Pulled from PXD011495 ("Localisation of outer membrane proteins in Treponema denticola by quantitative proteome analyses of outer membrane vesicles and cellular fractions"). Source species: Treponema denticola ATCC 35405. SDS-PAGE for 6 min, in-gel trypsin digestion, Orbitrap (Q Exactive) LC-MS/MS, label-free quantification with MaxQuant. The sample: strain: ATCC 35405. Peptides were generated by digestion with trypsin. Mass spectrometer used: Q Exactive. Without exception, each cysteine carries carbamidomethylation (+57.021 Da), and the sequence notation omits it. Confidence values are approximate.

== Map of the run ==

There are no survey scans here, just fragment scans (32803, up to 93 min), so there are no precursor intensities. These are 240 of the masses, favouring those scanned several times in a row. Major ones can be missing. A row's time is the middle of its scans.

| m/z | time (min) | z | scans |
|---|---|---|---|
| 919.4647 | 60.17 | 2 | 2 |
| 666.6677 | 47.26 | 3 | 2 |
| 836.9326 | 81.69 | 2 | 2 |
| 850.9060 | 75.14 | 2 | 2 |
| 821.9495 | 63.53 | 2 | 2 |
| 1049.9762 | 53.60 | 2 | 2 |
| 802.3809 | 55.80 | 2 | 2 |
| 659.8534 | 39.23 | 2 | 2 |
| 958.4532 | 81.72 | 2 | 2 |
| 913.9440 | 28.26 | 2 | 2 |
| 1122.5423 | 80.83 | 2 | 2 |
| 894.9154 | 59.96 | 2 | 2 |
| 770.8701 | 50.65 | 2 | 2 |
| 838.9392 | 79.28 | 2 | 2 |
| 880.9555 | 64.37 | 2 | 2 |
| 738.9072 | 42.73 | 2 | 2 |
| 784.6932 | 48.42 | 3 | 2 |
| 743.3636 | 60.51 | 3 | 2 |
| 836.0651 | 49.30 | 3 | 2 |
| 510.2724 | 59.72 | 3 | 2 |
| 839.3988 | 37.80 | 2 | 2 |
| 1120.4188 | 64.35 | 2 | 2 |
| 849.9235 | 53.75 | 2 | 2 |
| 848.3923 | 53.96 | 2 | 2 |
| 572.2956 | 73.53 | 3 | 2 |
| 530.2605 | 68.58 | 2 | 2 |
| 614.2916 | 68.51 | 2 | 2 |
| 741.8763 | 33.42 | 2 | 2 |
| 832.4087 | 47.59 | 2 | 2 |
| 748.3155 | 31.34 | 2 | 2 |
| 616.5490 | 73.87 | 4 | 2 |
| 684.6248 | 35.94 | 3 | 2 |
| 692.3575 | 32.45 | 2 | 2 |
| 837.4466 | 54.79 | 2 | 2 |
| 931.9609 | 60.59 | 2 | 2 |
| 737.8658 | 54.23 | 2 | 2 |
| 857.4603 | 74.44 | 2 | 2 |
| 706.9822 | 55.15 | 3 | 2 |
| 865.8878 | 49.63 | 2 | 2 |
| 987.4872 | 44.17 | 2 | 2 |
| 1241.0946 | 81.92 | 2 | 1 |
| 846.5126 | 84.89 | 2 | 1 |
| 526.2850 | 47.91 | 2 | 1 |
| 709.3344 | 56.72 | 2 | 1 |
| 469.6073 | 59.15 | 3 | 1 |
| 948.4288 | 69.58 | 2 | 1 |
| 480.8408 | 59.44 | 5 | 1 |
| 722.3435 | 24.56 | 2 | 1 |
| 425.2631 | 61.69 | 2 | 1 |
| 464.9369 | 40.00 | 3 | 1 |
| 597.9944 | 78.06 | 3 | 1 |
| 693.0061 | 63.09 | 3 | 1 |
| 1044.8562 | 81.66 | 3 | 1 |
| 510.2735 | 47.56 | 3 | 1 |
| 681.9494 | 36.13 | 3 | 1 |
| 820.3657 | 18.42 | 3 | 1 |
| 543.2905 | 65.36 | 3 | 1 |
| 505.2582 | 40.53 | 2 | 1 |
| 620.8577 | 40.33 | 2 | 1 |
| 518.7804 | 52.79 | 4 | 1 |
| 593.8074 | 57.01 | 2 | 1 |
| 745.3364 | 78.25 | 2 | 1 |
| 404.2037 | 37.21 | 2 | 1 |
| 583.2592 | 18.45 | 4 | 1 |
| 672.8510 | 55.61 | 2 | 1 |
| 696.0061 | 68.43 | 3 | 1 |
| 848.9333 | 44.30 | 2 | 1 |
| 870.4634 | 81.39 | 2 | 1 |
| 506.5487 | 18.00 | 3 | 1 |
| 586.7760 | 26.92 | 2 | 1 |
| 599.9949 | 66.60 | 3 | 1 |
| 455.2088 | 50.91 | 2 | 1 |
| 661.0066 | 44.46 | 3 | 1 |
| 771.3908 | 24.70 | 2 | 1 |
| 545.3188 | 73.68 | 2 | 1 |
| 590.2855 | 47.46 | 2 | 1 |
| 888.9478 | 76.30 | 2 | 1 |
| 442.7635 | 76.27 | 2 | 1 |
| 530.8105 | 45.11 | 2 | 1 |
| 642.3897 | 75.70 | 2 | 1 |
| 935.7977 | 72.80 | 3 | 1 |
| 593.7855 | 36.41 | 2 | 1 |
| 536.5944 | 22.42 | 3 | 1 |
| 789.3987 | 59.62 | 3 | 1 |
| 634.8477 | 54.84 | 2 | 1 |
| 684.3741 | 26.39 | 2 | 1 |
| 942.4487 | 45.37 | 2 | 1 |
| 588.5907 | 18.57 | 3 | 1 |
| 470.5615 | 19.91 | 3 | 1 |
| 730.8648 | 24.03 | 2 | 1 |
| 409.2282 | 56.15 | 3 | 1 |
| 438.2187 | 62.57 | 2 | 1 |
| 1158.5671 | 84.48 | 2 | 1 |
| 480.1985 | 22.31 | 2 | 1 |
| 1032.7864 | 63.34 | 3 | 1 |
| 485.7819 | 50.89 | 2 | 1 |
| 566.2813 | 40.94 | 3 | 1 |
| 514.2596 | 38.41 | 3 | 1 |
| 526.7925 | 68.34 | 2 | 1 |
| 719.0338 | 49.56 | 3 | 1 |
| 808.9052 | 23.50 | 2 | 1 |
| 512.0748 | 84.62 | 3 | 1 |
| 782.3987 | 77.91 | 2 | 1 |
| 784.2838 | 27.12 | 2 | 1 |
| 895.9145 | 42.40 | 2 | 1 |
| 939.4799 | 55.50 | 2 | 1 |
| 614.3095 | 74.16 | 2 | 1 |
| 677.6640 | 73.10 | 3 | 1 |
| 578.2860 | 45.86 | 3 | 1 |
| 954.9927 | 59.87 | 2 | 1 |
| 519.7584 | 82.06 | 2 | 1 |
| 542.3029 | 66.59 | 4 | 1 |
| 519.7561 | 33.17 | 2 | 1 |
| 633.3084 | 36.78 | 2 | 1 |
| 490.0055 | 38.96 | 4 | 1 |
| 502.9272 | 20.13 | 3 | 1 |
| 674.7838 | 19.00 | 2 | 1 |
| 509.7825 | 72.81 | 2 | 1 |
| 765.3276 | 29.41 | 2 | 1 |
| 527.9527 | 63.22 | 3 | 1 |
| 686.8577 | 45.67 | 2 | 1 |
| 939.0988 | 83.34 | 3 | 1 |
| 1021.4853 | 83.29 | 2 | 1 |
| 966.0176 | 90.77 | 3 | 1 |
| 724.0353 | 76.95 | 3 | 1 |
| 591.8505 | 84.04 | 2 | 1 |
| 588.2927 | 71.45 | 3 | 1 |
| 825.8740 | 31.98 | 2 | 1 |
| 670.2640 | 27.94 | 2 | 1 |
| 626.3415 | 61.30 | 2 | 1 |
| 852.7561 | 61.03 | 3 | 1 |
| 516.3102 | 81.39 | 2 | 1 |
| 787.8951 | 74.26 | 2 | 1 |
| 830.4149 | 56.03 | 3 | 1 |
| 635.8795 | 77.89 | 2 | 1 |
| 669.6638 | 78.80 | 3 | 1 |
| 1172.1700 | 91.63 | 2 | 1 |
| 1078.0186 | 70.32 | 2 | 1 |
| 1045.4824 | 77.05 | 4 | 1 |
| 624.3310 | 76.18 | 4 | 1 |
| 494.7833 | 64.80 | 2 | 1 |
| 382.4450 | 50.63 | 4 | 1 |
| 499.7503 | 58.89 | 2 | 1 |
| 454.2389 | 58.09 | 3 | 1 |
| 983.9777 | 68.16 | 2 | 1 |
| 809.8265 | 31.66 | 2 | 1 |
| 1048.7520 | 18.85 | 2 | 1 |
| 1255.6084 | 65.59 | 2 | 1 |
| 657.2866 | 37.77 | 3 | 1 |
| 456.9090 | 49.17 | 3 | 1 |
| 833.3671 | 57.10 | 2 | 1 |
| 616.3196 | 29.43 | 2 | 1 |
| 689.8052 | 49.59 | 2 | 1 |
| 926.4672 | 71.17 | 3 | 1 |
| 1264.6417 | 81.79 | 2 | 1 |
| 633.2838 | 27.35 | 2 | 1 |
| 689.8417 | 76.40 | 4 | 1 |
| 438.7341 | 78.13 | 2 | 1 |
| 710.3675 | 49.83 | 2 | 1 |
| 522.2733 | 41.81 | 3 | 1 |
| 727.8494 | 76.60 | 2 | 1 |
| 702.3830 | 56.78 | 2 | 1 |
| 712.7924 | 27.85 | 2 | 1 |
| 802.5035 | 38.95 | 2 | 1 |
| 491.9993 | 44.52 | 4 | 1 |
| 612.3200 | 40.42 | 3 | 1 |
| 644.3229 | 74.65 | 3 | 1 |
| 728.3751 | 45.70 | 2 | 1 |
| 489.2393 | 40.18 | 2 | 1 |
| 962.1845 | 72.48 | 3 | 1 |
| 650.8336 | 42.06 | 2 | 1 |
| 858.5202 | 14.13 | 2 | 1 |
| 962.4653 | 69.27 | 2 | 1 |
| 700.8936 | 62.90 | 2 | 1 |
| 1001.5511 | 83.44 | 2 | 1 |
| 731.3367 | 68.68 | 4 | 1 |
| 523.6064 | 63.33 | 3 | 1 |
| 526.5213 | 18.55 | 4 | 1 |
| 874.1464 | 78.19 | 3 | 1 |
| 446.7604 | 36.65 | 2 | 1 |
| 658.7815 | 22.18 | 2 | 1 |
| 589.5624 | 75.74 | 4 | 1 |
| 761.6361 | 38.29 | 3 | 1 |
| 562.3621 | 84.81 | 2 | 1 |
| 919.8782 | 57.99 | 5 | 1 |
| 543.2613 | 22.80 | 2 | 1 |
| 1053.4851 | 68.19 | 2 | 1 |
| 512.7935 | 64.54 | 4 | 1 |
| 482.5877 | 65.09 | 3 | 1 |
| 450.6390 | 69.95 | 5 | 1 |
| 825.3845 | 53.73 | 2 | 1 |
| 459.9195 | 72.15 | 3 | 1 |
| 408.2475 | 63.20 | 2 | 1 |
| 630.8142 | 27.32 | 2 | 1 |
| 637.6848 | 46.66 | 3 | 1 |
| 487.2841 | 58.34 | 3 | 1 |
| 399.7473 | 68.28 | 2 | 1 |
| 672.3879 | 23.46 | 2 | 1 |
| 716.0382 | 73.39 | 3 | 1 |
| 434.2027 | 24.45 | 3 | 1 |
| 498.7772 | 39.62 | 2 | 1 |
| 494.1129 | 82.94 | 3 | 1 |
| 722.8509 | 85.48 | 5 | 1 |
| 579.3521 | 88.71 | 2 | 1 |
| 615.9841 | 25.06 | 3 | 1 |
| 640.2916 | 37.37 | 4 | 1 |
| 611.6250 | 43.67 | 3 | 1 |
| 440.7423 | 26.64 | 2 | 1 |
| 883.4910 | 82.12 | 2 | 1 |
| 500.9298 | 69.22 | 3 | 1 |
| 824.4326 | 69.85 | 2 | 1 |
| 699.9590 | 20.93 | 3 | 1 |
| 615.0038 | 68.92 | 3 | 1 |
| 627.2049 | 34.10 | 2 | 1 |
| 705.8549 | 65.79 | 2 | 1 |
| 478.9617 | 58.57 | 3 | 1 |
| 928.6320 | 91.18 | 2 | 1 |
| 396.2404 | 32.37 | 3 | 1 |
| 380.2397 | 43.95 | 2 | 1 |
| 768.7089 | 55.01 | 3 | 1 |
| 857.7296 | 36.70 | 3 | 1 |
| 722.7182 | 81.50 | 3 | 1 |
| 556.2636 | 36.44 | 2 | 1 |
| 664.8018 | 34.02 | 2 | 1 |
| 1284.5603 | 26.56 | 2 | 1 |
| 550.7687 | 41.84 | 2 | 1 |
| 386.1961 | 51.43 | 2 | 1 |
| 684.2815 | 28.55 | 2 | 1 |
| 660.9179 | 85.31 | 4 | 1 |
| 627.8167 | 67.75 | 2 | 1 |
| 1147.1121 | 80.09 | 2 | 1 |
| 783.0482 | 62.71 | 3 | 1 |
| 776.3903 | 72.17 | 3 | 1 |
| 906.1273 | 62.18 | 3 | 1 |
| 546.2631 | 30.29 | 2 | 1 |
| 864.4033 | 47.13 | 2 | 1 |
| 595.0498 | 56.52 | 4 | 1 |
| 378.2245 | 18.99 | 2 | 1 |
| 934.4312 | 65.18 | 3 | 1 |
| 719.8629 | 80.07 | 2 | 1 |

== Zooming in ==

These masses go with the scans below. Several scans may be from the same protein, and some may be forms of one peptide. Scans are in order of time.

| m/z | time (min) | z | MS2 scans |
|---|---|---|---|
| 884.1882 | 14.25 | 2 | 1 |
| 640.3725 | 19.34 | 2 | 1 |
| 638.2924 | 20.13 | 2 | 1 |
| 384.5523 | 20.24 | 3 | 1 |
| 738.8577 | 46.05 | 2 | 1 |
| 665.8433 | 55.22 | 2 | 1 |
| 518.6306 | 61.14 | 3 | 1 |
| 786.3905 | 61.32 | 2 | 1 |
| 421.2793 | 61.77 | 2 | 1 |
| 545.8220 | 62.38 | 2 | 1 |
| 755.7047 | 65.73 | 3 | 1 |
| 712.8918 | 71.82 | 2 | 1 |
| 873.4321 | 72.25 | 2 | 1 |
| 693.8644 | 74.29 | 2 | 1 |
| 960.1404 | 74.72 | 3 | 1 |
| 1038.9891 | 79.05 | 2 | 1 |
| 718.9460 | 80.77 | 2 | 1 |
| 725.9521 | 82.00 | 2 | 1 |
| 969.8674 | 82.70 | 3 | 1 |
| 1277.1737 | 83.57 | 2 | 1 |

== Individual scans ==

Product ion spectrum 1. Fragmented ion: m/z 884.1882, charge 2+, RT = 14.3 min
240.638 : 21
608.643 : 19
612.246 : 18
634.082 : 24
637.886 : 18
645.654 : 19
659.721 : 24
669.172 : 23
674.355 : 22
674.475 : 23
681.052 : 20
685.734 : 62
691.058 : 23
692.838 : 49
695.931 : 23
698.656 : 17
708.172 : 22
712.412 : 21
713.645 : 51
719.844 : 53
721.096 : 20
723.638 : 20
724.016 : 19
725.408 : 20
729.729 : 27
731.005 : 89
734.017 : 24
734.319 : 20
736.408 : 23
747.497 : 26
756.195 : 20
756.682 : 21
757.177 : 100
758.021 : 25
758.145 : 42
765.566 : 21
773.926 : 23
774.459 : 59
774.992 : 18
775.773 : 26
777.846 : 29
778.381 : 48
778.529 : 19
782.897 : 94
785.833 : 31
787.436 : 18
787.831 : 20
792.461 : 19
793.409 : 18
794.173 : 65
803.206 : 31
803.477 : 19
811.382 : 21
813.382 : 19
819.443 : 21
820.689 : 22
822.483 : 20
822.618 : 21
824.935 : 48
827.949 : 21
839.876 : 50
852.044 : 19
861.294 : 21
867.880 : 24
Peaks accounted for: none made
Candidate: unidentified

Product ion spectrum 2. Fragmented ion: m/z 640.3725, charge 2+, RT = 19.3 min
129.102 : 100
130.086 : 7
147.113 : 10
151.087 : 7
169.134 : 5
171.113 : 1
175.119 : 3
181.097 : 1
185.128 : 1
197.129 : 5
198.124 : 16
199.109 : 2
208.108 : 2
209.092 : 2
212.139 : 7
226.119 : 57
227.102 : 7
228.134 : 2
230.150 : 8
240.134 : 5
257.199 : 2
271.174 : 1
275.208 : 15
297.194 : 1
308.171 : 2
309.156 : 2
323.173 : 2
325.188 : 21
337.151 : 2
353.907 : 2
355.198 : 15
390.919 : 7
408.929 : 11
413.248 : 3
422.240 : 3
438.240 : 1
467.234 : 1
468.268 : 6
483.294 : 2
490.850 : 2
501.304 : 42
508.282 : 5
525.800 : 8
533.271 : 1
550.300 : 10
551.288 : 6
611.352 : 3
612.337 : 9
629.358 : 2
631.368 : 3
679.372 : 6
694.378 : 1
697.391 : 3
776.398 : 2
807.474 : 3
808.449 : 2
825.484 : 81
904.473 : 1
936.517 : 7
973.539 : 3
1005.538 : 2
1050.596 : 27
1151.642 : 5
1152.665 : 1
Peaks accounted for:
147.113 y(1)
275.208 y(2)
501.304 y(4)
629.358 y(5)
825.484 y(7)
413.248 y(7)(2+)
1050.596 y(9)
525.800 y(9)(2+)
1151.642 y(10)
230.150 b(2)
1005.538 b(9)
129.102 y(1)-H2O
130.086 y(1)-NH3
257.199 y(2)-H2O
483.294 y(4)-H2O
611.352 y(5)-H2O
612.337 y(5)-NH3
807.474 y(7)-H2O
936.517 y(8)-NH3
468.268 y(8)-H2O(2+)
212.139 b(2)-H2O
438.240 b(4)-NH3
631.368 precursor-H2O(2+)
169.134 internal-PV-CO
171.113 internal-TP-CO
181.097 internal-TP-H2O
197.129 internal-PV
198.124 internal-PQ-CO
199.109 internal-TP
209.092 internal-PE-H2O
226.119 internal-PQ
227.102 internal-PE
228.134 internal-VQ
323.173 internal-PQP
325.188 internal-QPV
355.198 internal-PEK
422.240 internal-PQPV
550.300 internal-PQPVQ
Candidate: KTPQPVQPEKK - almost certain, 99%

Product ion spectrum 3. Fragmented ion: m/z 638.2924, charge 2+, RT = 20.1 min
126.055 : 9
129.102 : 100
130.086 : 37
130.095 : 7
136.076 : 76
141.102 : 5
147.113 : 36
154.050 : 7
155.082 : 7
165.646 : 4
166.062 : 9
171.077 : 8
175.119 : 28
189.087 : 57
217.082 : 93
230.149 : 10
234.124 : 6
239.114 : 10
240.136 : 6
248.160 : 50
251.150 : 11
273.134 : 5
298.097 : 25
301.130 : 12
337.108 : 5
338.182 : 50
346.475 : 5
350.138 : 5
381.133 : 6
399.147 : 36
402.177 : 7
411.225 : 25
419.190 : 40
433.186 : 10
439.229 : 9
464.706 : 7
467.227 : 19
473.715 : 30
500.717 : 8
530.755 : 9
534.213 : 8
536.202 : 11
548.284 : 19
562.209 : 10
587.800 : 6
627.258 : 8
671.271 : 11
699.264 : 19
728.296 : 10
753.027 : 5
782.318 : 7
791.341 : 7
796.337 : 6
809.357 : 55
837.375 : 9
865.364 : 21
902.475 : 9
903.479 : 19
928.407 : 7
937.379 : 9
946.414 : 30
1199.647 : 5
Peaks accounted for:
147.113 y(1)
248.160 y(2)
411.225 y(3)
548.284 y(4)
809.357 y(6)
946.414 y(7)
473.715 y(7)(2+)
217.082 b(2)
467.227 b(4)
627.258 b(5)
728.296 b(6)
865.364 b(7)
433.186 b(7)(2+)
129.102 y(1)-H2O
130.086 y(1)-NH3
230.149 y(2)-H2O
928.407 y(7)-H2O
464.706 y(7)-H2O(2+)
189.087 a(2)
439.229 a(4)
239.114 internal-TH
251.150 internal-IH
273.134 internal-HY-CO
298.097 internal-HC
301.130 internal-HY
381.133 internal-HCT-H2O
399.147 internal-HCT
402.177 internal-THY
536.202 internal-HCTH
562.209 internal-CTHY
136.076 Y immonium
Candidate: SEIHCTHYTK - almost certain, 99%

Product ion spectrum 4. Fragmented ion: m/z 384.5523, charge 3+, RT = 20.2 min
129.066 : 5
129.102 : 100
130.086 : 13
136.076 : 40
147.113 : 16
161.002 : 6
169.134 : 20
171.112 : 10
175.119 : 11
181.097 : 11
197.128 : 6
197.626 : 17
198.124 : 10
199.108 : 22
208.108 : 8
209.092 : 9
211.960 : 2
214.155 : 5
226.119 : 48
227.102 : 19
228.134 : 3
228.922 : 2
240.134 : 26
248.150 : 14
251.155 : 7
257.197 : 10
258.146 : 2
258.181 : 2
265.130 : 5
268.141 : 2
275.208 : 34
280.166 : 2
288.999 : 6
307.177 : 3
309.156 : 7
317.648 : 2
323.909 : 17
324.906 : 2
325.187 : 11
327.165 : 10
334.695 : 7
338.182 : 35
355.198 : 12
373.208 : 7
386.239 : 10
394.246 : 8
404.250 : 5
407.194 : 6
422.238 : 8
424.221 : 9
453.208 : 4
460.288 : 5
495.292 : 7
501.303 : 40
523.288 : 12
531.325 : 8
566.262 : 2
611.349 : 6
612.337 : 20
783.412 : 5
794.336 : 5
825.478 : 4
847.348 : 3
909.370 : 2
Against scan 2, the neutral mass is about 128.10 Da lighter. Recurring here: that scan's y(1), y(2), y(4) and y(7).
Peaks accounted for:
147.113 y(1)
275.208 y(2)
404.250 y(3)
501.303 y(4)
251.155 y(4)(2+)
825.478 y(7)
199.108 b(2)
327.165 b(3)
424.221 b(4)
523.288 b(5)
129.102 y(1)-H2O
130.086 y(1)-NH3
257.197 y(2)-H2O
258.181 y(2)-NH3
386.239 y(3)-H2O
611.349 y(5)-H2O
612.337 y(5)-NH3
181.097 b(2)-H2O
309.156 b(3)-H2O
407.194 b(4)-NH3
171.112 a(2)
495.292 a(5)
325.187 internal-QPV
355.198 internal-PEK
422.238 internal-PQPV
Candidate: TPQPVQPEKK - almost certain, 98%

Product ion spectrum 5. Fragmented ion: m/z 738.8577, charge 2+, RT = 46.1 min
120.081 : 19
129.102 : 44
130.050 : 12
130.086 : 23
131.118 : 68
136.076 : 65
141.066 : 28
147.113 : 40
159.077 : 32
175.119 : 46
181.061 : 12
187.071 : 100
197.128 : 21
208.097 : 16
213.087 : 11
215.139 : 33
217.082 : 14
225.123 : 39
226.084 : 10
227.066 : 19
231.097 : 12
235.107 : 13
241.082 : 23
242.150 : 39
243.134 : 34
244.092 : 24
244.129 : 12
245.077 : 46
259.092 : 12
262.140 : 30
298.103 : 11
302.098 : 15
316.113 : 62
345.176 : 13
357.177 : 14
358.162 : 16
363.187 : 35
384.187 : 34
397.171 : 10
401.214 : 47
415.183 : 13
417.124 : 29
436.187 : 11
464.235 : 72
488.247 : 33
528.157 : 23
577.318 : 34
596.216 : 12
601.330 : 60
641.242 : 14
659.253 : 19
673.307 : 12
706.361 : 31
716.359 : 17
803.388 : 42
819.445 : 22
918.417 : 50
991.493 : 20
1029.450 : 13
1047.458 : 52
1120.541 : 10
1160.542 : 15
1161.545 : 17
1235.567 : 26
Peaks accounted for:
147.113 y(1)
262.140 y(2)
363.187 y(3)
464.235 y(4)
577.318 y(5)
706.361 y(6)
819.445 y(7)
991.493 y(9)
1120.541 y(10)
1235.567 y(11)
242.150 b(2)
357.177 b(3)
129.102 y(1)-H2O
130.086 y(1)-NH3
244.129 y(2)-H2O
345.176 y(3)-H2O
673.307 y(12)-H2O(2+)
225.123 b(2)-NH3
641.242 b(6)-NH3
302.098 internal-DEG
358.162 internal-DIE
415.183 internal-EGDI
417.124 internal-DEGD
Candidate: IQDEGDIEITTDK - almost certain, 99%

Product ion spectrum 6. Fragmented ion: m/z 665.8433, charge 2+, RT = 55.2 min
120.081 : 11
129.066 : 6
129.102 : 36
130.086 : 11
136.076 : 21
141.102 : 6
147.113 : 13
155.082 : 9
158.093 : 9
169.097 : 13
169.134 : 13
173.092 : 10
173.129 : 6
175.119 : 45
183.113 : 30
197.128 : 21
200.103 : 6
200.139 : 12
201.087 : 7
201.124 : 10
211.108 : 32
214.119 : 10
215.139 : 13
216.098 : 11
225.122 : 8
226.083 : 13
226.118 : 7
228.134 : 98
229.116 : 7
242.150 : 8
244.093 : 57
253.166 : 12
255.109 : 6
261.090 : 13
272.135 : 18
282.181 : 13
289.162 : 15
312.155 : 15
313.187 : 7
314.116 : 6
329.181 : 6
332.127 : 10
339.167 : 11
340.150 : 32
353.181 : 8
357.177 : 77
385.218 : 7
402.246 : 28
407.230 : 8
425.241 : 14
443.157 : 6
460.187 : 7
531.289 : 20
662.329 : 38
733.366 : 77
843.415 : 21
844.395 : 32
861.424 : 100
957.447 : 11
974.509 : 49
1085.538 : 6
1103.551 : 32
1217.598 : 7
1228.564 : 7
Peaks accounted for:
175.119 y(1)
289.162 y(2)
402.246 y(3)
531.289 y(4)
662.329 y(5)
733.366 y(6)
861.424 y(7)
974.509 y(8)
1103.551 y(9)
1217.598 y(10)
228.134 b(2)
357.177 b(3)
158.093 y(1)-NH3
272.135 y(2)-NH3
385.218 y(3)-NH3
843.415 y(7)-H2O
844.395 y(7)-NH3
1085.538 y(9)-H2O
211.108 b(2)-NH3
339.167 b(3)-H2O
340.150 b(3)-NH3
200.139 a(2)
329.181 a(3)
200.103 internal-QA
216.098 internal-NE-CO
226.083 internal-NE-H2O
242.150 internal-IQ
244.093 internal-NE
261.090 internal-ME
313.187 internal-IQA
314.116 internal-AME-H2O
332.127 internal-AME
460.187 internal-QAME
Candidate: LNEIQAMEINR - almost certain, 99%

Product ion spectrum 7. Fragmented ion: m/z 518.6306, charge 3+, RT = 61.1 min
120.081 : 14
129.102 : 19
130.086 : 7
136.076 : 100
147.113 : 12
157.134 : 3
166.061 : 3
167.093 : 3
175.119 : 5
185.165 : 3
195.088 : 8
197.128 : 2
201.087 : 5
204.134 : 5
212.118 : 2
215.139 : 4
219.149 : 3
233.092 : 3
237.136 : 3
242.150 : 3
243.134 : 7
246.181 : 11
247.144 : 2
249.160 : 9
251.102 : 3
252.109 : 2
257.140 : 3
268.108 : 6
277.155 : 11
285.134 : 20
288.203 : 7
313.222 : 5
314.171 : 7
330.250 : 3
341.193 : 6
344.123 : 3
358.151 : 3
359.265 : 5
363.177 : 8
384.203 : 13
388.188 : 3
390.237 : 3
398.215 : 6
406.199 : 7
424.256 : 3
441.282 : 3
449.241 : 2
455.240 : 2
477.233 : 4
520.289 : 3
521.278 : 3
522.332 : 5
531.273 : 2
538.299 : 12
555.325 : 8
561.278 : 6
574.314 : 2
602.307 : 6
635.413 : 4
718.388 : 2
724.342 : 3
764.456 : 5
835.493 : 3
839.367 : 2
Peaks accounted for:
147.113 y(1)
246.181 y(2)
359.265 y(3)
522.332 y(4)
635.413 y(5)
764.456 y(6)
835.493 y(7)
313.222 b(3)
441.282 b(4)
555.325 b(5)
718.388 b(6)
129.102 y(1)-H2O
130.086 y(1)-NH3
424.256 b(4)-NH3
538.299 b(5)-NH3
201.087 internal-AE
215.139 internal-EL-CO
242.150 internal-LQ
243.134 internal-EL
249.160 internal-LY-CO
277.155 internal-LY
314.171 internal-AEL
388.188 internal-ELY-H2O
390.237 internal-LYI
406.199 internal-ELY
477.233 internal-YAEL
136.076 Y immonium
Candidate: KALQNYAELYIVK isolated at M+1 - almost certain, 99%

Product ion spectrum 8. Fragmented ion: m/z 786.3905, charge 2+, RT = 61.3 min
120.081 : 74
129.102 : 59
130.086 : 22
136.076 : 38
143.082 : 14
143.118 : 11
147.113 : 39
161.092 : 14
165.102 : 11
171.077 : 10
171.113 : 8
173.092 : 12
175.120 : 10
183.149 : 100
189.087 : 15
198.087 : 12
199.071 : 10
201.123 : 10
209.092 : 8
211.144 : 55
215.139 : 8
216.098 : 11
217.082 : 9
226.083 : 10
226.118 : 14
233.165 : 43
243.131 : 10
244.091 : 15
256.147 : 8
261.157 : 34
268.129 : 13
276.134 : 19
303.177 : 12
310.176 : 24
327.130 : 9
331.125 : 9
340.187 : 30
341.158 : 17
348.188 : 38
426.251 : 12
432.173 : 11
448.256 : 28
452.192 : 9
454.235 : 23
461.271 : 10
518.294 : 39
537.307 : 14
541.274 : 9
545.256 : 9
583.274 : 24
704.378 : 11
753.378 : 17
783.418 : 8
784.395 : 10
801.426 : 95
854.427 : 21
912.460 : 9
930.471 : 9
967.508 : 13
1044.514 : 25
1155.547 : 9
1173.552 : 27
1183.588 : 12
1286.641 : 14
Peaks accounted for:
147.113 y(1)
261.157 y(2)
348.188 y(3)
461.271 y(4)
518.294 y(5)
704.378 y(6)
801.426 y(7)
930.471 y(8)
1044.514 y(9)
1173.552 y(10)
1286.641 y(11)
189.087 b(2)
129.102 y(1)-H2O
130.086 y(1)-NH3
783.418 y(7)-H2O
784.395 y(7)-NH3
912.460 y(8)-H2O
1155.547 y(10)-H2O
171.077 b(2)-H2O
268.129 b(3)-H2O
161.092 a(2)
340.187 internal-PLE
541.274 internal-PWGLS
583.274 internal-PLENE
Candidate: STPLENEPWGLSNK - almost certain, 99%

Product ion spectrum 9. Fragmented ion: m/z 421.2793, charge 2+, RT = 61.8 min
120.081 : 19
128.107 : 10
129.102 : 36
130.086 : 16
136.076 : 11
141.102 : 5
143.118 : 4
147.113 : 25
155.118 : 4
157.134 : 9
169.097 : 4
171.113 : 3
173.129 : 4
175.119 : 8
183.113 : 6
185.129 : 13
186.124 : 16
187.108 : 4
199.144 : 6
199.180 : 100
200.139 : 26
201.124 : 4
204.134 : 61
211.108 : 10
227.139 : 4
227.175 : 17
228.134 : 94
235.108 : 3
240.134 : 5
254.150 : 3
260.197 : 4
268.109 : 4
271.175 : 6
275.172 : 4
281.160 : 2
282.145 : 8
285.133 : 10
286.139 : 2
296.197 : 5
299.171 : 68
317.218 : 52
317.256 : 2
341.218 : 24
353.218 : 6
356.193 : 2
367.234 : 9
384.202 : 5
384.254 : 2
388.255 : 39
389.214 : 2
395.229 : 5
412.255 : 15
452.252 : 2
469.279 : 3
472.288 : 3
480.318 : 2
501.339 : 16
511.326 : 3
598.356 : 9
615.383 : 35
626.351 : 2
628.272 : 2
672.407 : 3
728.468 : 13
Peaks accounted for:
147.113 y(1)
204.134 y(2)
317.218 y(3)
388.255 y(4)
501.339 y(5)
615.383 y(6)
728.468 y(7)
227.175 b(2)
341.218 b(3)
129.102 y(1)-H2O
130.086 y(1)-NH3
186.124 y(2)-H2O
187.108 y(2)-NH3
598.356 y(6)-NH3
199.180 a(2)
143.118 internal-LG-CO
157.134 internal-LA-CO
171.113 internal-LG
185.129 internal-LA
200.139 internal-LN-CO
228.134 internal-LN
299.171 internal-NLA
412.255 internal-LNLA
Candidate: LLNLALGK - almost certain, 99%

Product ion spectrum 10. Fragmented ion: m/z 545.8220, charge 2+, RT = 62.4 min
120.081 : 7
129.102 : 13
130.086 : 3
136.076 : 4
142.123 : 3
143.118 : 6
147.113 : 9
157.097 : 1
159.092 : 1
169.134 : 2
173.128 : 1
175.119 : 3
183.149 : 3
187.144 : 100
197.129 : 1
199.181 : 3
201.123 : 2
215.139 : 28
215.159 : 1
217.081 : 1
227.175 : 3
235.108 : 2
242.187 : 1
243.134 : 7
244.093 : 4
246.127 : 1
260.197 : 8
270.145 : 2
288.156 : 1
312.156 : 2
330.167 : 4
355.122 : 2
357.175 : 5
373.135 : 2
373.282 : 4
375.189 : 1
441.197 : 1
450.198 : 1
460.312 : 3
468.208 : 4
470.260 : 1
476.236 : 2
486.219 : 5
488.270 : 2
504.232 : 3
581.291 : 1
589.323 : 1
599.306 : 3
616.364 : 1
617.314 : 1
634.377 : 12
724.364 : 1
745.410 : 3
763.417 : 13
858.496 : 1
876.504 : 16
Peaks accounted for:
147.113 y(1)
260.197 y(2)
373.282 y(3)
460.312 y(4)
634.377 y(6)
763.417 y(7)
876.504 y(8)
215.139 b(2)
129.102 y(1)-H2O
130.086 y(1)-NH3
242.187 y(2)-H2O
616.364 y(6)-H2O
745.410 y(7)-H2O
858.496 y(8)-H2O
197.129 b(2)-H2O
187.144 a(2)
173.128 internal-SL-CO
199.181 internal-LL-CO
201.123 internal-SL
217.081 internal-ES
227.175 internal-LL
243.134 internal-LE
270.145 internal-SSL-H2O
288.156 internal-SSL
312.156 internal-LES-H2O
330.167 internal-LES
375.189 internal-SSSL
Candidate: TLLESSSLLK - almost certain, 99%

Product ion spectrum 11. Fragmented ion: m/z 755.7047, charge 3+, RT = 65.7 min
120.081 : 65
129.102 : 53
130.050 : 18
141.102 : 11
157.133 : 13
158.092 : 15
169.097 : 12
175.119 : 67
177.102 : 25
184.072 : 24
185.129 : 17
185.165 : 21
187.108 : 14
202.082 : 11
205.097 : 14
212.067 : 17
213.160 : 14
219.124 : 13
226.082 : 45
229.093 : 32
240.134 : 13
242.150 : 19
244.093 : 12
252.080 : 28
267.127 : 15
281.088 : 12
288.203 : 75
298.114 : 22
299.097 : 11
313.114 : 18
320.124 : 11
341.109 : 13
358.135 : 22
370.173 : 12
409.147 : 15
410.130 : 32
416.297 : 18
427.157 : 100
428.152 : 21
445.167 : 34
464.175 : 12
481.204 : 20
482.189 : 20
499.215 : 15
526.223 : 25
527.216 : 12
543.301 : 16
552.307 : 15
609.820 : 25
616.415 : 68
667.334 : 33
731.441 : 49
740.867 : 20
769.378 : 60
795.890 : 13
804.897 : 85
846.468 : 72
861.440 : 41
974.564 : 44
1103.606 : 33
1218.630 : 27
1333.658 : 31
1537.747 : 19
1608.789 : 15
Peaks accounted for:
175.119 y(1)
288.203 y(2)
416.297 y(3)
616.415 y(5)
731.441 y(6)
846.468 y(7)
974.564 y(8)
1103.606 y(9)
552.307 y(9)(2+)
1218.630 y(10)
609.820 y(10)(2+)
1333.658 y(11)
667.334 y(11)(2+)
740.867 y(12)(2+)
1537.747 y(13)
769.378 y(13)(2+)
1608.789 y(14)
804.897 y(14)(2+)
861.440 y(15)(2+)
130.050 b(1)
244.093 b(2)
358.135 b(3)
445.167 b(4)
158.092 y(1)-NH3
543.301 y(9)-H2O(2+)
795.890 y(14)-H2O(2+)
226.082 b(2)-H2O
341.109 b(3)-NH3
427.157 b(4)-H2O
526.223 b(5)-H2O
157.133 internal-IA-CO
169.097 internal-SV-H2O
177.102 internal-GF-CO
184.072 internal-NS-H2O
185.129 internal-IA
185.165 internal-VI-CO
187.108 internal-SV
202.082 internal-NS
205.097 internal-GF
213.160 internal-VI
229.093 internal-NN
242.150 internal-IAG
320.124 internal-GFD
120.081 F immonium
Candidate: (+42.01)-SNNSVIAGFDDEKDDSLKIR - almost certain, 99%

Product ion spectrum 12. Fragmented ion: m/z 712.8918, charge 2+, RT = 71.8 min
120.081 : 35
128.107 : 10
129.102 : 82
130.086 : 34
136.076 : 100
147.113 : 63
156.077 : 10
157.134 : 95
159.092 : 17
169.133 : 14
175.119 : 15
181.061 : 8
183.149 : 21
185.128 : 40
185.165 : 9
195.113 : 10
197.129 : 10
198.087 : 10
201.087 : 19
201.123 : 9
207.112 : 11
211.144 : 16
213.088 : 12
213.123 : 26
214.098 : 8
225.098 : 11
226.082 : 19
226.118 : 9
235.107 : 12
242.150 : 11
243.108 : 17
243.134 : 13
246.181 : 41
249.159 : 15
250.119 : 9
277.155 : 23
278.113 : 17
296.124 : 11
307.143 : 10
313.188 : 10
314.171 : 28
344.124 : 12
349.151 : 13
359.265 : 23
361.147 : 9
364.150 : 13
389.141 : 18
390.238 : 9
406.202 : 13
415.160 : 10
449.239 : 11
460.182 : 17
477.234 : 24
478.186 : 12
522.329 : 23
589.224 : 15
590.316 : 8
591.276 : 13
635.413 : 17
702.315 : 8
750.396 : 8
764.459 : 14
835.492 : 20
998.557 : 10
Peaks accounted for:
147.113 y(1)
246.181 y(2)
359.265 y(3)
522.329 y(4)
635.413 y(5)
764.459 y(6)
835.492 y(7)
998.557 y(8)
185.128 b(2)
313.188 b(3)
129.102 y(1)-H2O
130.086 y(1)-NH3
157.134 a(2)
314.171 internal-AEL
349.151 internal-NYA
364.150 internal-YAE
390.238 internal-LYI
477.234 internal-YAEL
136.076 Y immonium
Candidate: ALQNYAELYIVK - almost certain, 99%

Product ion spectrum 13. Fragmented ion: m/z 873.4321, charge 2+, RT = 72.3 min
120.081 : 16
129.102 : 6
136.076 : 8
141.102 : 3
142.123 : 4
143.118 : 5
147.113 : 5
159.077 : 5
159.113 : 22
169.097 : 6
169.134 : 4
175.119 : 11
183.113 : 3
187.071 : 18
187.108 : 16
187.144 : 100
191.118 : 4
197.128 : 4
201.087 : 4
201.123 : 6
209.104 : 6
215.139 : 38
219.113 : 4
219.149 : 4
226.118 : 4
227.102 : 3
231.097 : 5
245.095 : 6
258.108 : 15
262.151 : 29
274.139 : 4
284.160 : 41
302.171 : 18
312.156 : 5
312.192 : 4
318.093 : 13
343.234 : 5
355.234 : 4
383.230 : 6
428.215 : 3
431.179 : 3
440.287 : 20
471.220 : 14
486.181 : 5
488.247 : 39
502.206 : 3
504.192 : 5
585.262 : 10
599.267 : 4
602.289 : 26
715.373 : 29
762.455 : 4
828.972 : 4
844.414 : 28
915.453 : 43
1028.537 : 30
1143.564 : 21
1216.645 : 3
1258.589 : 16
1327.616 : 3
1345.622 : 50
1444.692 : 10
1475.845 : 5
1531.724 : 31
Peaks accounted for:
175.119 y(1)
262.151 y(2)
488.247 y(4)
602.289 y(5)
715.373 y(6)
844.414 y(7)
915.453 y(8)
1028.537 y(9)
1143.564 y(10)
1258.589 y(11)
1345.622 y(12)
1444.692 y(13)
1531.724 y(14)
215.139 b(2)
302.171 b(3)
471.220 y(4)-NH3
585.262 y(5)-NH3
1327.616 y(12)-H2O
197.128 b(2)-H2O
284.160 b(3)-H2O
383.230 b(4)-H2O
187.144 a(2)
159.113 internal-SV-CO
169.097 internal-SV-H2O
183.113 internal-IS-H2O
187.108 internal-SV
201.087 internal-AE
201.123 internal-IS
227.102 internal-PE
274.139 internal-SVS
318.093 internal-SDD
428.215 internal-AELN
431.179 internal-SDDL
Candidate: TISVSDDLAELNPESR - almost certain, 99%

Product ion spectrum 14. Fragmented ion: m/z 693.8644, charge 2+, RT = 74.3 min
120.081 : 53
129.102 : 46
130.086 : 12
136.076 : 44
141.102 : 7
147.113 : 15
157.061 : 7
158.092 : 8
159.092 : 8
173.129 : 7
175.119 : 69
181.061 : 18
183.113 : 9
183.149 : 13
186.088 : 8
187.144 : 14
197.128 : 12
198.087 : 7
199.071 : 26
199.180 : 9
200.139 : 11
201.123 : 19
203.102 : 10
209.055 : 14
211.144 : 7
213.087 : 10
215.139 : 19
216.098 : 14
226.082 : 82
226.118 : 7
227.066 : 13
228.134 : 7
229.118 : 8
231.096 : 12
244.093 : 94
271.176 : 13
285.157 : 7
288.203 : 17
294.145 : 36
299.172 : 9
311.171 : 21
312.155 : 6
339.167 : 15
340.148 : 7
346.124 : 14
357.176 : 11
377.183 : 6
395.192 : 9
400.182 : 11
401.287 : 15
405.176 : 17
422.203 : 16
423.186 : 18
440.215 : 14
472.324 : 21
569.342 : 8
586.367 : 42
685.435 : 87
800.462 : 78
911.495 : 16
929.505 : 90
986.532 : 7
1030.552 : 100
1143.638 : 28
Peaks accounted for:
175.119 y(1)
288.203 y(2)
401.287 y(3)
472.324 y(4)
586.367 y(5)
685.435 y(6)
800.462 y(7)
929.505 y(8)
1030.552 y(9)
1143.638 y(10)
244.093 b(2)
357.176 b(3)
158.092 y(1)-NH3
271.176 y(2)-NH3
569.342 y(5)-NH3
911.495 y(8)-H2O
226.082 b(2)-H2O
227.066 b(2)-NH3
339.167 b(3)-H2O
340.148 b(3)-NH3
440.215 b(4)-H2O
216.098 a(2)
186.088 internal-NA
187.144 internal-LT-CO
197.128 internal-LT-H2O
200.139 internal-NL-CO
203.102 internal-TE-CO
213.087 internal-TE-H2O
215.139 internal-LT
228.134 internal-NL
231.096 internal-TE
285.157 internal-VNA
299.172 internal-NAL
346.124 internal-TED
400.182 internal-DVNA
Candidate: ENLTEDVNALIR - almost certain, 99%

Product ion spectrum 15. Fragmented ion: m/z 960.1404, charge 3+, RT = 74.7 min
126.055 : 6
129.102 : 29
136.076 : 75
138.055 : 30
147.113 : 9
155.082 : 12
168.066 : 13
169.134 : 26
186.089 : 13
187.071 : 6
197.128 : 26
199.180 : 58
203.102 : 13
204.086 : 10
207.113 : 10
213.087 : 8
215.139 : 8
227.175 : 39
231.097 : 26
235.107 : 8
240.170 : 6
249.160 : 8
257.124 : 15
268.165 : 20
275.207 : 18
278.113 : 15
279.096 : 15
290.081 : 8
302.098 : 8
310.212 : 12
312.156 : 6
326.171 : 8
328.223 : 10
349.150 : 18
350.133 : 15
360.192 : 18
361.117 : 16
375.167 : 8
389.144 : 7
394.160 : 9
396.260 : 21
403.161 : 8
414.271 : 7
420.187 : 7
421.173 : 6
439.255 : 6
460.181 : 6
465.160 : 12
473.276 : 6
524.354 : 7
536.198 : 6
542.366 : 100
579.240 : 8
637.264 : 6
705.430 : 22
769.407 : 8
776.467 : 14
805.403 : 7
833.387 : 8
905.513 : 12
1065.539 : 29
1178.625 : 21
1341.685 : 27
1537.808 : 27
Peaks accounted for: none made
Candidate: unassigned

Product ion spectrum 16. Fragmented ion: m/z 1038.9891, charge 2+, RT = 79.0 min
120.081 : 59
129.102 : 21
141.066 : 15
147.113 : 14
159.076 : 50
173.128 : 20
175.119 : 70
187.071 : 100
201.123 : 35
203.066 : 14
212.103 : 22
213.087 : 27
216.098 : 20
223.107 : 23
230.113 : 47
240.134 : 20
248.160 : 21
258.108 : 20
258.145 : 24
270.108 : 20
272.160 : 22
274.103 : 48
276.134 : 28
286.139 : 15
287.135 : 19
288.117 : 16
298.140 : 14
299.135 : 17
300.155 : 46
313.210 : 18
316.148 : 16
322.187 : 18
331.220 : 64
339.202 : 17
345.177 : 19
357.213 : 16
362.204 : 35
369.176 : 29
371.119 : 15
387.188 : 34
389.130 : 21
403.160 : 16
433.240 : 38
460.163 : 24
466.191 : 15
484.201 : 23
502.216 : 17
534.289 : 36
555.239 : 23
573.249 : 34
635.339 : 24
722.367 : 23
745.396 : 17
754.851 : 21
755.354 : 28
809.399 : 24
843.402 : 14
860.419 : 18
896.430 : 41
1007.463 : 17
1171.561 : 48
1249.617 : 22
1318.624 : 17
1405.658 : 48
Peaks accounted for:
147.113 y(1)
248.160 y(2)
362.204 y(3)
433.240 y(4)
534.289 y(5)
635.339 y(6)
722.367 y(7)
809.399 y(8)
896.430 y(9)
1171.561 y(11)
1318.624 y(12)
1405.658 y(13)
187.071 b(2)
300.155 b(3)
387.188 b(4)
502.216 b(5)
573.249 b(6)
129.102 y(1)-H2O
345.177 y(3)-NH3
1007.463 y(10)-NH3
369.176 b(4)-H2O
484.201 b(5)-H2O
555.239 b(6)-H2O
159.076 a(2)
272.160 a(3)
173.128 internal-LS-CO
201.123 internal-LS
203.066 internal-SD
216.098 internal-QS
240.134 internal-AVS-H2O
258.145 internal-AVS
274.103 internal-SDA
276.134 internal-FQ
286.139 internal-DAV
287.135 internal-TAN
298.140 internal-LSD-H2O
316.148 internal-LSD
120.081 F immonium
Candidate: DALSDAVSFFQSSSTTANTK - almost certain, 99%

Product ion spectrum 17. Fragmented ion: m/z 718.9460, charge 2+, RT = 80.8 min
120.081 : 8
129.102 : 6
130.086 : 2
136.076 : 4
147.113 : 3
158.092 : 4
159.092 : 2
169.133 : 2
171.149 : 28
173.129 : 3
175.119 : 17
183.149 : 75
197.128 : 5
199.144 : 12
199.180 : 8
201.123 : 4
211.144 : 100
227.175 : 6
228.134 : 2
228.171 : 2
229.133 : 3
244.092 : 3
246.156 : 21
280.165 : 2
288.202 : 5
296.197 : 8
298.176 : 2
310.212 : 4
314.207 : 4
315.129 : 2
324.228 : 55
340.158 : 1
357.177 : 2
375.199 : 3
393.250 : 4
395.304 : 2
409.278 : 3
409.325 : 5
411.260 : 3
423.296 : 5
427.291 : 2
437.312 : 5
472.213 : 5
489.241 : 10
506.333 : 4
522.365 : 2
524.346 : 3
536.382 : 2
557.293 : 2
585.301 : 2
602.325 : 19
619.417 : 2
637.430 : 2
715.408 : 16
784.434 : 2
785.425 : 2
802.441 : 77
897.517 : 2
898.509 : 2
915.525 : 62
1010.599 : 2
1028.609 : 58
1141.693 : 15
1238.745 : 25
Peaks accounted for:
175.119 y(1)
246.156 y(2)
375.199 y(3)
489.241 y(4)
602.325 y(5)
715.408 y(6)
802.441 y(7)
915.525 y(8)
1028.609 y(9)
1141.693 y(10)
1238.745 y(11)
199.144 b(2)
296.197 b(3)
409.278 b(4)
522.365 b(5)
158.092 y(1)-NH3
472.213 y(4)-NH3
585.301 y(5)-NH3
784.434 y(7)-H2O
897.517 y(8)-H2O
1010.599 y(9)-H2O
171.149 a(2)
169.133 internal-VP-CO
173.129 internal-IS-CO
183.149 internal-PL-CO
197.128 internal-VP
199.180 internal-LL-CO
201.123 internal-IS
211.144 internal-PL
227.175 internal-LL
228.134 internal-IN
244.092 internal-NE
310.212 internal-VPL
314.207 internal-LIS
315.129 internal-NEA
324.228 internal-PLL
357.177 internal-INE
423.296 internal-VPLL
427.291 internal-LLIS
437.312 internal-PLLI
524.346 internal-PLLIS
637.430 internal-PLLISL
Candidate: VVPLLISLINEAR - almost certain, 99%

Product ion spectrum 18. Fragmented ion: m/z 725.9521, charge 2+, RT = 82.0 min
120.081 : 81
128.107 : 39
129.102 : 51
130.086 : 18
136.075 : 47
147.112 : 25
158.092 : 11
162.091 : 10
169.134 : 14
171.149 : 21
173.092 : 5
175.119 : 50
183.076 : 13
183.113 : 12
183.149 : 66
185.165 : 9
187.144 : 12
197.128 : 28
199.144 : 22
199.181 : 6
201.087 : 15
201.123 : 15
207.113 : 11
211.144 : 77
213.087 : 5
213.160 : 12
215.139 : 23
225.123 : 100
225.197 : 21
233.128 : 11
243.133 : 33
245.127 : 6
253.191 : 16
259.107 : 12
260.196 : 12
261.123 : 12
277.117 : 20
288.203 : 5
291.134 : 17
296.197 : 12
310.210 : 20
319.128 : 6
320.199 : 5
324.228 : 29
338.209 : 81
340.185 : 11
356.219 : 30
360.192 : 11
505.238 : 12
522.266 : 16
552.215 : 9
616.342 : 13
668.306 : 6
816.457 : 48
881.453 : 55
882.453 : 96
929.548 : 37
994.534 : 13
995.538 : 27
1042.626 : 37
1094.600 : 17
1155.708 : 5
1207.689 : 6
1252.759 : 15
Compared with scan 17, this peptide measures about 14.01 Da heavier. Shared peaks include scan 17's b(2), b(3) and y(1). Shifted by that mass: that scan's y(5) to 616.342, y(7) to 816.457, y(8) to 929.548, y(9) to 1042.626, y(10) to 1155.708.
Peaks accounted for:
175.119 y(1)
616.342 y(5)
816.457 y(7)
929.548 y(8)
1042.626 y(9)
1155.708 y(10)
1252.759 y(11)
199.144 b(2)
296.197 b(3)
158.092 y(1)-NH3
171.149 a(2)
Candidate: VVPLLISLINE(+14.02)AR - highly likely, 85%

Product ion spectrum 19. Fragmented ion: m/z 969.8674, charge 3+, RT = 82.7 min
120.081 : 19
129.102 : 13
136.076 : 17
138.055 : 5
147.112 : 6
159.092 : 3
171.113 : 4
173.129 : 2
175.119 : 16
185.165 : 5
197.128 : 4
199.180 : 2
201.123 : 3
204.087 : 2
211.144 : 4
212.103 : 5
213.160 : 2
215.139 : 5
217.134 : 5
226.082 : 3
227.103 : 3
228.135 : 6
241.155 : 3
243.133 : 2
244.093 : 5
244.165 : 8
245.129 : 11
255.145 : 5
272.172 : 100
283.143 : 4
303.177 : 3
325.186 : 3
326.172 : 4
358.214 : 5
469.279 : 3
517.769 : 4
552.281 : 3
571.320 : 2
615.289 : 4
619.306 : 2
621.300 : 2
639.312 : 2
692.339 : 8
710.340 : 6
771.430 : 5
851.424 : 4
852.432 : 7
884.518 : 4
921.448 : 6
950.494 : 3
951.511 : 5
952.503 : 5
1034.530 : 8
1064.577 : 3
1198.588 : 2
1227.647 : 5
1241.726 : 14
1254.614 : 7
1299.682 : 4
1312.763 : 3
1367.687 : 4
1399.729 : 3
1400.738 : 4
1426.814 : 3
Peaks accounted for:
175.119 y(1)
272.172 y(2)
571.320 y(5)
771.430 y(7)
884.518 y(8)
1241.726 y(11)
1312.763 y(12)
1426.814 y(13)
243.133 b(2)
552.281 b(5)
639.312 b(6)
710.340 b(7)
921.448 b(9)
1034.530 b(10)
517.769 b(10)(2+)
1254.614 b(12)
1367.687 b(13)
255.145 y(2)-NH3
326.172 b(3)-H2O
621.300 b(6)-H2O
692.339 b(7)-H2O
619.306 b(12)-NH3(2+)
215.139 a(2)
171.113 internal-GL
173.129 internal-LS-CO
201.123 internal-LS
212.103 internal-PN
217.134 internal-PF-CO
228.135 internal-NL
245.129 internal-PF
283.143 internal-APN
325.186 internal-PNL
358.214 internal-PFI
120.081 F immonium
136.076 Y immonium
Candidate: EITAHSAPNLYGLLNAPFILSIIADPR isolated at M+1 - almost certain, 99%

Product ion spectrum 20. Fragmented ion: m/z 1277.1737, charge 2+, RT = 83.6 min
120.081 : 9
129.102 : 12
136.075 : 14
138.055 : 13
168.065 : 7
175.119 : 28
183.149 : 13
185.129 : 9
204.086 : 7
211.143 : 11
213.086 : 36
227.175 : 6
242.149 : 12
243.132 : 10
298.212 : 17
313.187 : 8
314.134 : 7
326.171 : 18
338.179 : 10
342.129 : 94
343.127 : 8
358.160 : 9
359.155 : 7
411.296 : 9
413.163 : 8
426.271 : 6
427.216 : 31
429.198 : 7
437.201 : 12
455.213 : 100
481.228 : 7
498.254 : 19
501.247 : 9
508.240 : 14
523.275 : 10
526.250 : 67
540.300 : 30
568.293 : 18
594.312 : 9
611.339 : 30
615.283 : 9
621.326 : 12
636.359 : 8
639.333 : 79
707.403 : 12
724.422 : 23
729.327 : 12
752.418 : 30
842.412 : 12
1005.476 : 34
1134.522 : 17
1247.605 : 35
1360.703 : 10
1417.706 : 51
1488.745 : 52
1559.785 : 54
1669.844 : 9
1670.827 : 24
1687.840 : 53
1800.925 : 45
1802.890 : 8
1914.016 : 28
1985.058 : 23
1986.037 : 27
Peaks accounted for:
175.119 y(1)
338.179 y(2)
501.247 y(3)
615.283 y(4)
729.327 y(5)
842.412 y(6)
1005.476 y(7)
1134.522 y(8)
1247.605 y(9)
1417.706 y(11)
1488.745 y(12)
1559.785 y(13)
1687.840 y(14)
1800.925 y(15)
1914.016 y(16)
1985.058 y(17)
211.143 b(2)
326.171 b(3)
455.213 b(4)
568.293 b(5)
639.333 b(6)
752.418 b(7)
1669.844 y(14)-H2O
1670.827 y(14)-NH3
437.201 b(4)-H2O
621.326 b(6)-H2O
183.149 a(2)
427.216 a(4)
540.300 a(5)
611.339 a(6)
724.422 a(7)
185.129 internal-IA
213.086 internal-PD
227.175 internal-LL
242.149 internal-LQ
243.132 internal-EI
298.212 internal-IAL
313.187 internal-LQA
342.129 internal-PDE
358.160 internal-DEI
411.296 internal-IALL
426.271 internal-ALLQ
429.198 internal-DEIA
526.250 internal-PDEIA
136.075 Y immonium
Candidate: LPDEIALLQAAGILEYLNNYYR isolated at M+1 - almost certain, 99%

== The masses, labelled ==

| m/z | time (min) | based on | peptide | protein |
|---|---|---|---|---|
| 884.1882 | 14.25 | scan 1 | unassigned | - |
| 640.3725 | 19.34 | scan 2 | KTPQPVQPEKK | Uncharacterized protein (Q73Q59) |
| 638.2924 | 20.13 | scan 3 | SEIHCTHYTK | DUF5714 domain-containing protein (Q73JD7) |
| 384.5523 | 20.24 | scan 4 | TPQPVQPEKK | Uncharacterized protein (Q73Q59) |
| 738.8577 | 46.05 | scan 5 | IQDEGDIEITTDK | Uncharacterized protein (Q73Q59) |
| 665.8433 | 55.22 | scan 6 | LNEIQAMEINR | Uncharacterized protein (Q73Q59) |
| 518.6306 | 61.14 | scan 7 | KALQNYAELYIVK isolated at M+1 | Uncharacterized protein (Q73Q59) |
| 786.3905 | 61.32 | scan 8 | STPLENEPWGLSNK | DUF5714 domain-containing protein (Q73JD7) |
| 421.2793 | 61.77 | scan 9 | LLNLALGK | Uncharacterized protein (Q73Q59) |
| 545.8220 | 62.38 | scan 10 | TLLESSSLLK | Uncharacterized protein (Q73Q59) |
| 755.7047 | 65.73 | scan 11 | (+42.01)-SNNSVIAGFDDEKDDSLKIR | Anti-sigma factor antagonist (Q73KY4) |
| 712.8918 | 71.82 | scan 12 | ALQNYAELYIVK | Uncharacterized protein (Q73Q59) |
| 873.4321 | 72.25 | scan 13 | TISVSDDLAELNPESR | Uncharacterized protein (Q73Q59) |
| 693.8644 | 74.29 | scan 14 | ENLTEDVNALIR | Uncharacterized protein (Q73Q59) |
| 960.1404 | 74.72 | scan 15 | unassigned | - |
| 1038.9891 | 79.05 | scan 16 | DALSDAVSFFQSSSTTANTK | Anti-sigma factor antagonist (Q73KY4) |
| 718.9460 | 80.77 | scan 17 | VVPLLISLINEAR | Uncharacterized protein (Q73Q59) |
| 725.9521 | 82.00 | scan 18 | VVPLLISLINE(+14.02)AR | Uncharacterized protein (Q73Q59) |
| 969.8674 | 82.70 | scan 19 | EITAHSAPNLYGLLNAPFILSIIADPR isolated at M+1 | Uncharacterized protein (Q73Q59) |
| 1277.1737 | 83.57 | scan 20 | LPDEIALLQAAGILEYLNNYYR isolated at M+1 | Uncharacterized protein (Q73Q59) |

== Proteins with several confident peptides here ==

- Scans 2, 4, 5, 6, 7, 9, 10, 12, 13, 14, 17, 18, 19 and 20: 13 peptides of Uncharacterized protein (TDE_0585, Q73Q59). These scans cover residues 69-81, 129-144, 172-179, 254-275, 364-376, 412-449, 499-509, 559-570, 596-605 and 610-622 of its 628 residues.
- Scans 3 and 8: 2 peptides of DUF5714 domain-containing protein (TDE_2638, Q73JD7). These scans cover residues 129-142 and 186-195 of its 208 residues.
- Scans 11 and 16: 2 peptides of Anti-sigma factor antagonist (TDE_2083, Q73KY4). These scans cover residues 2-21 and 121-140 of its 183 residues.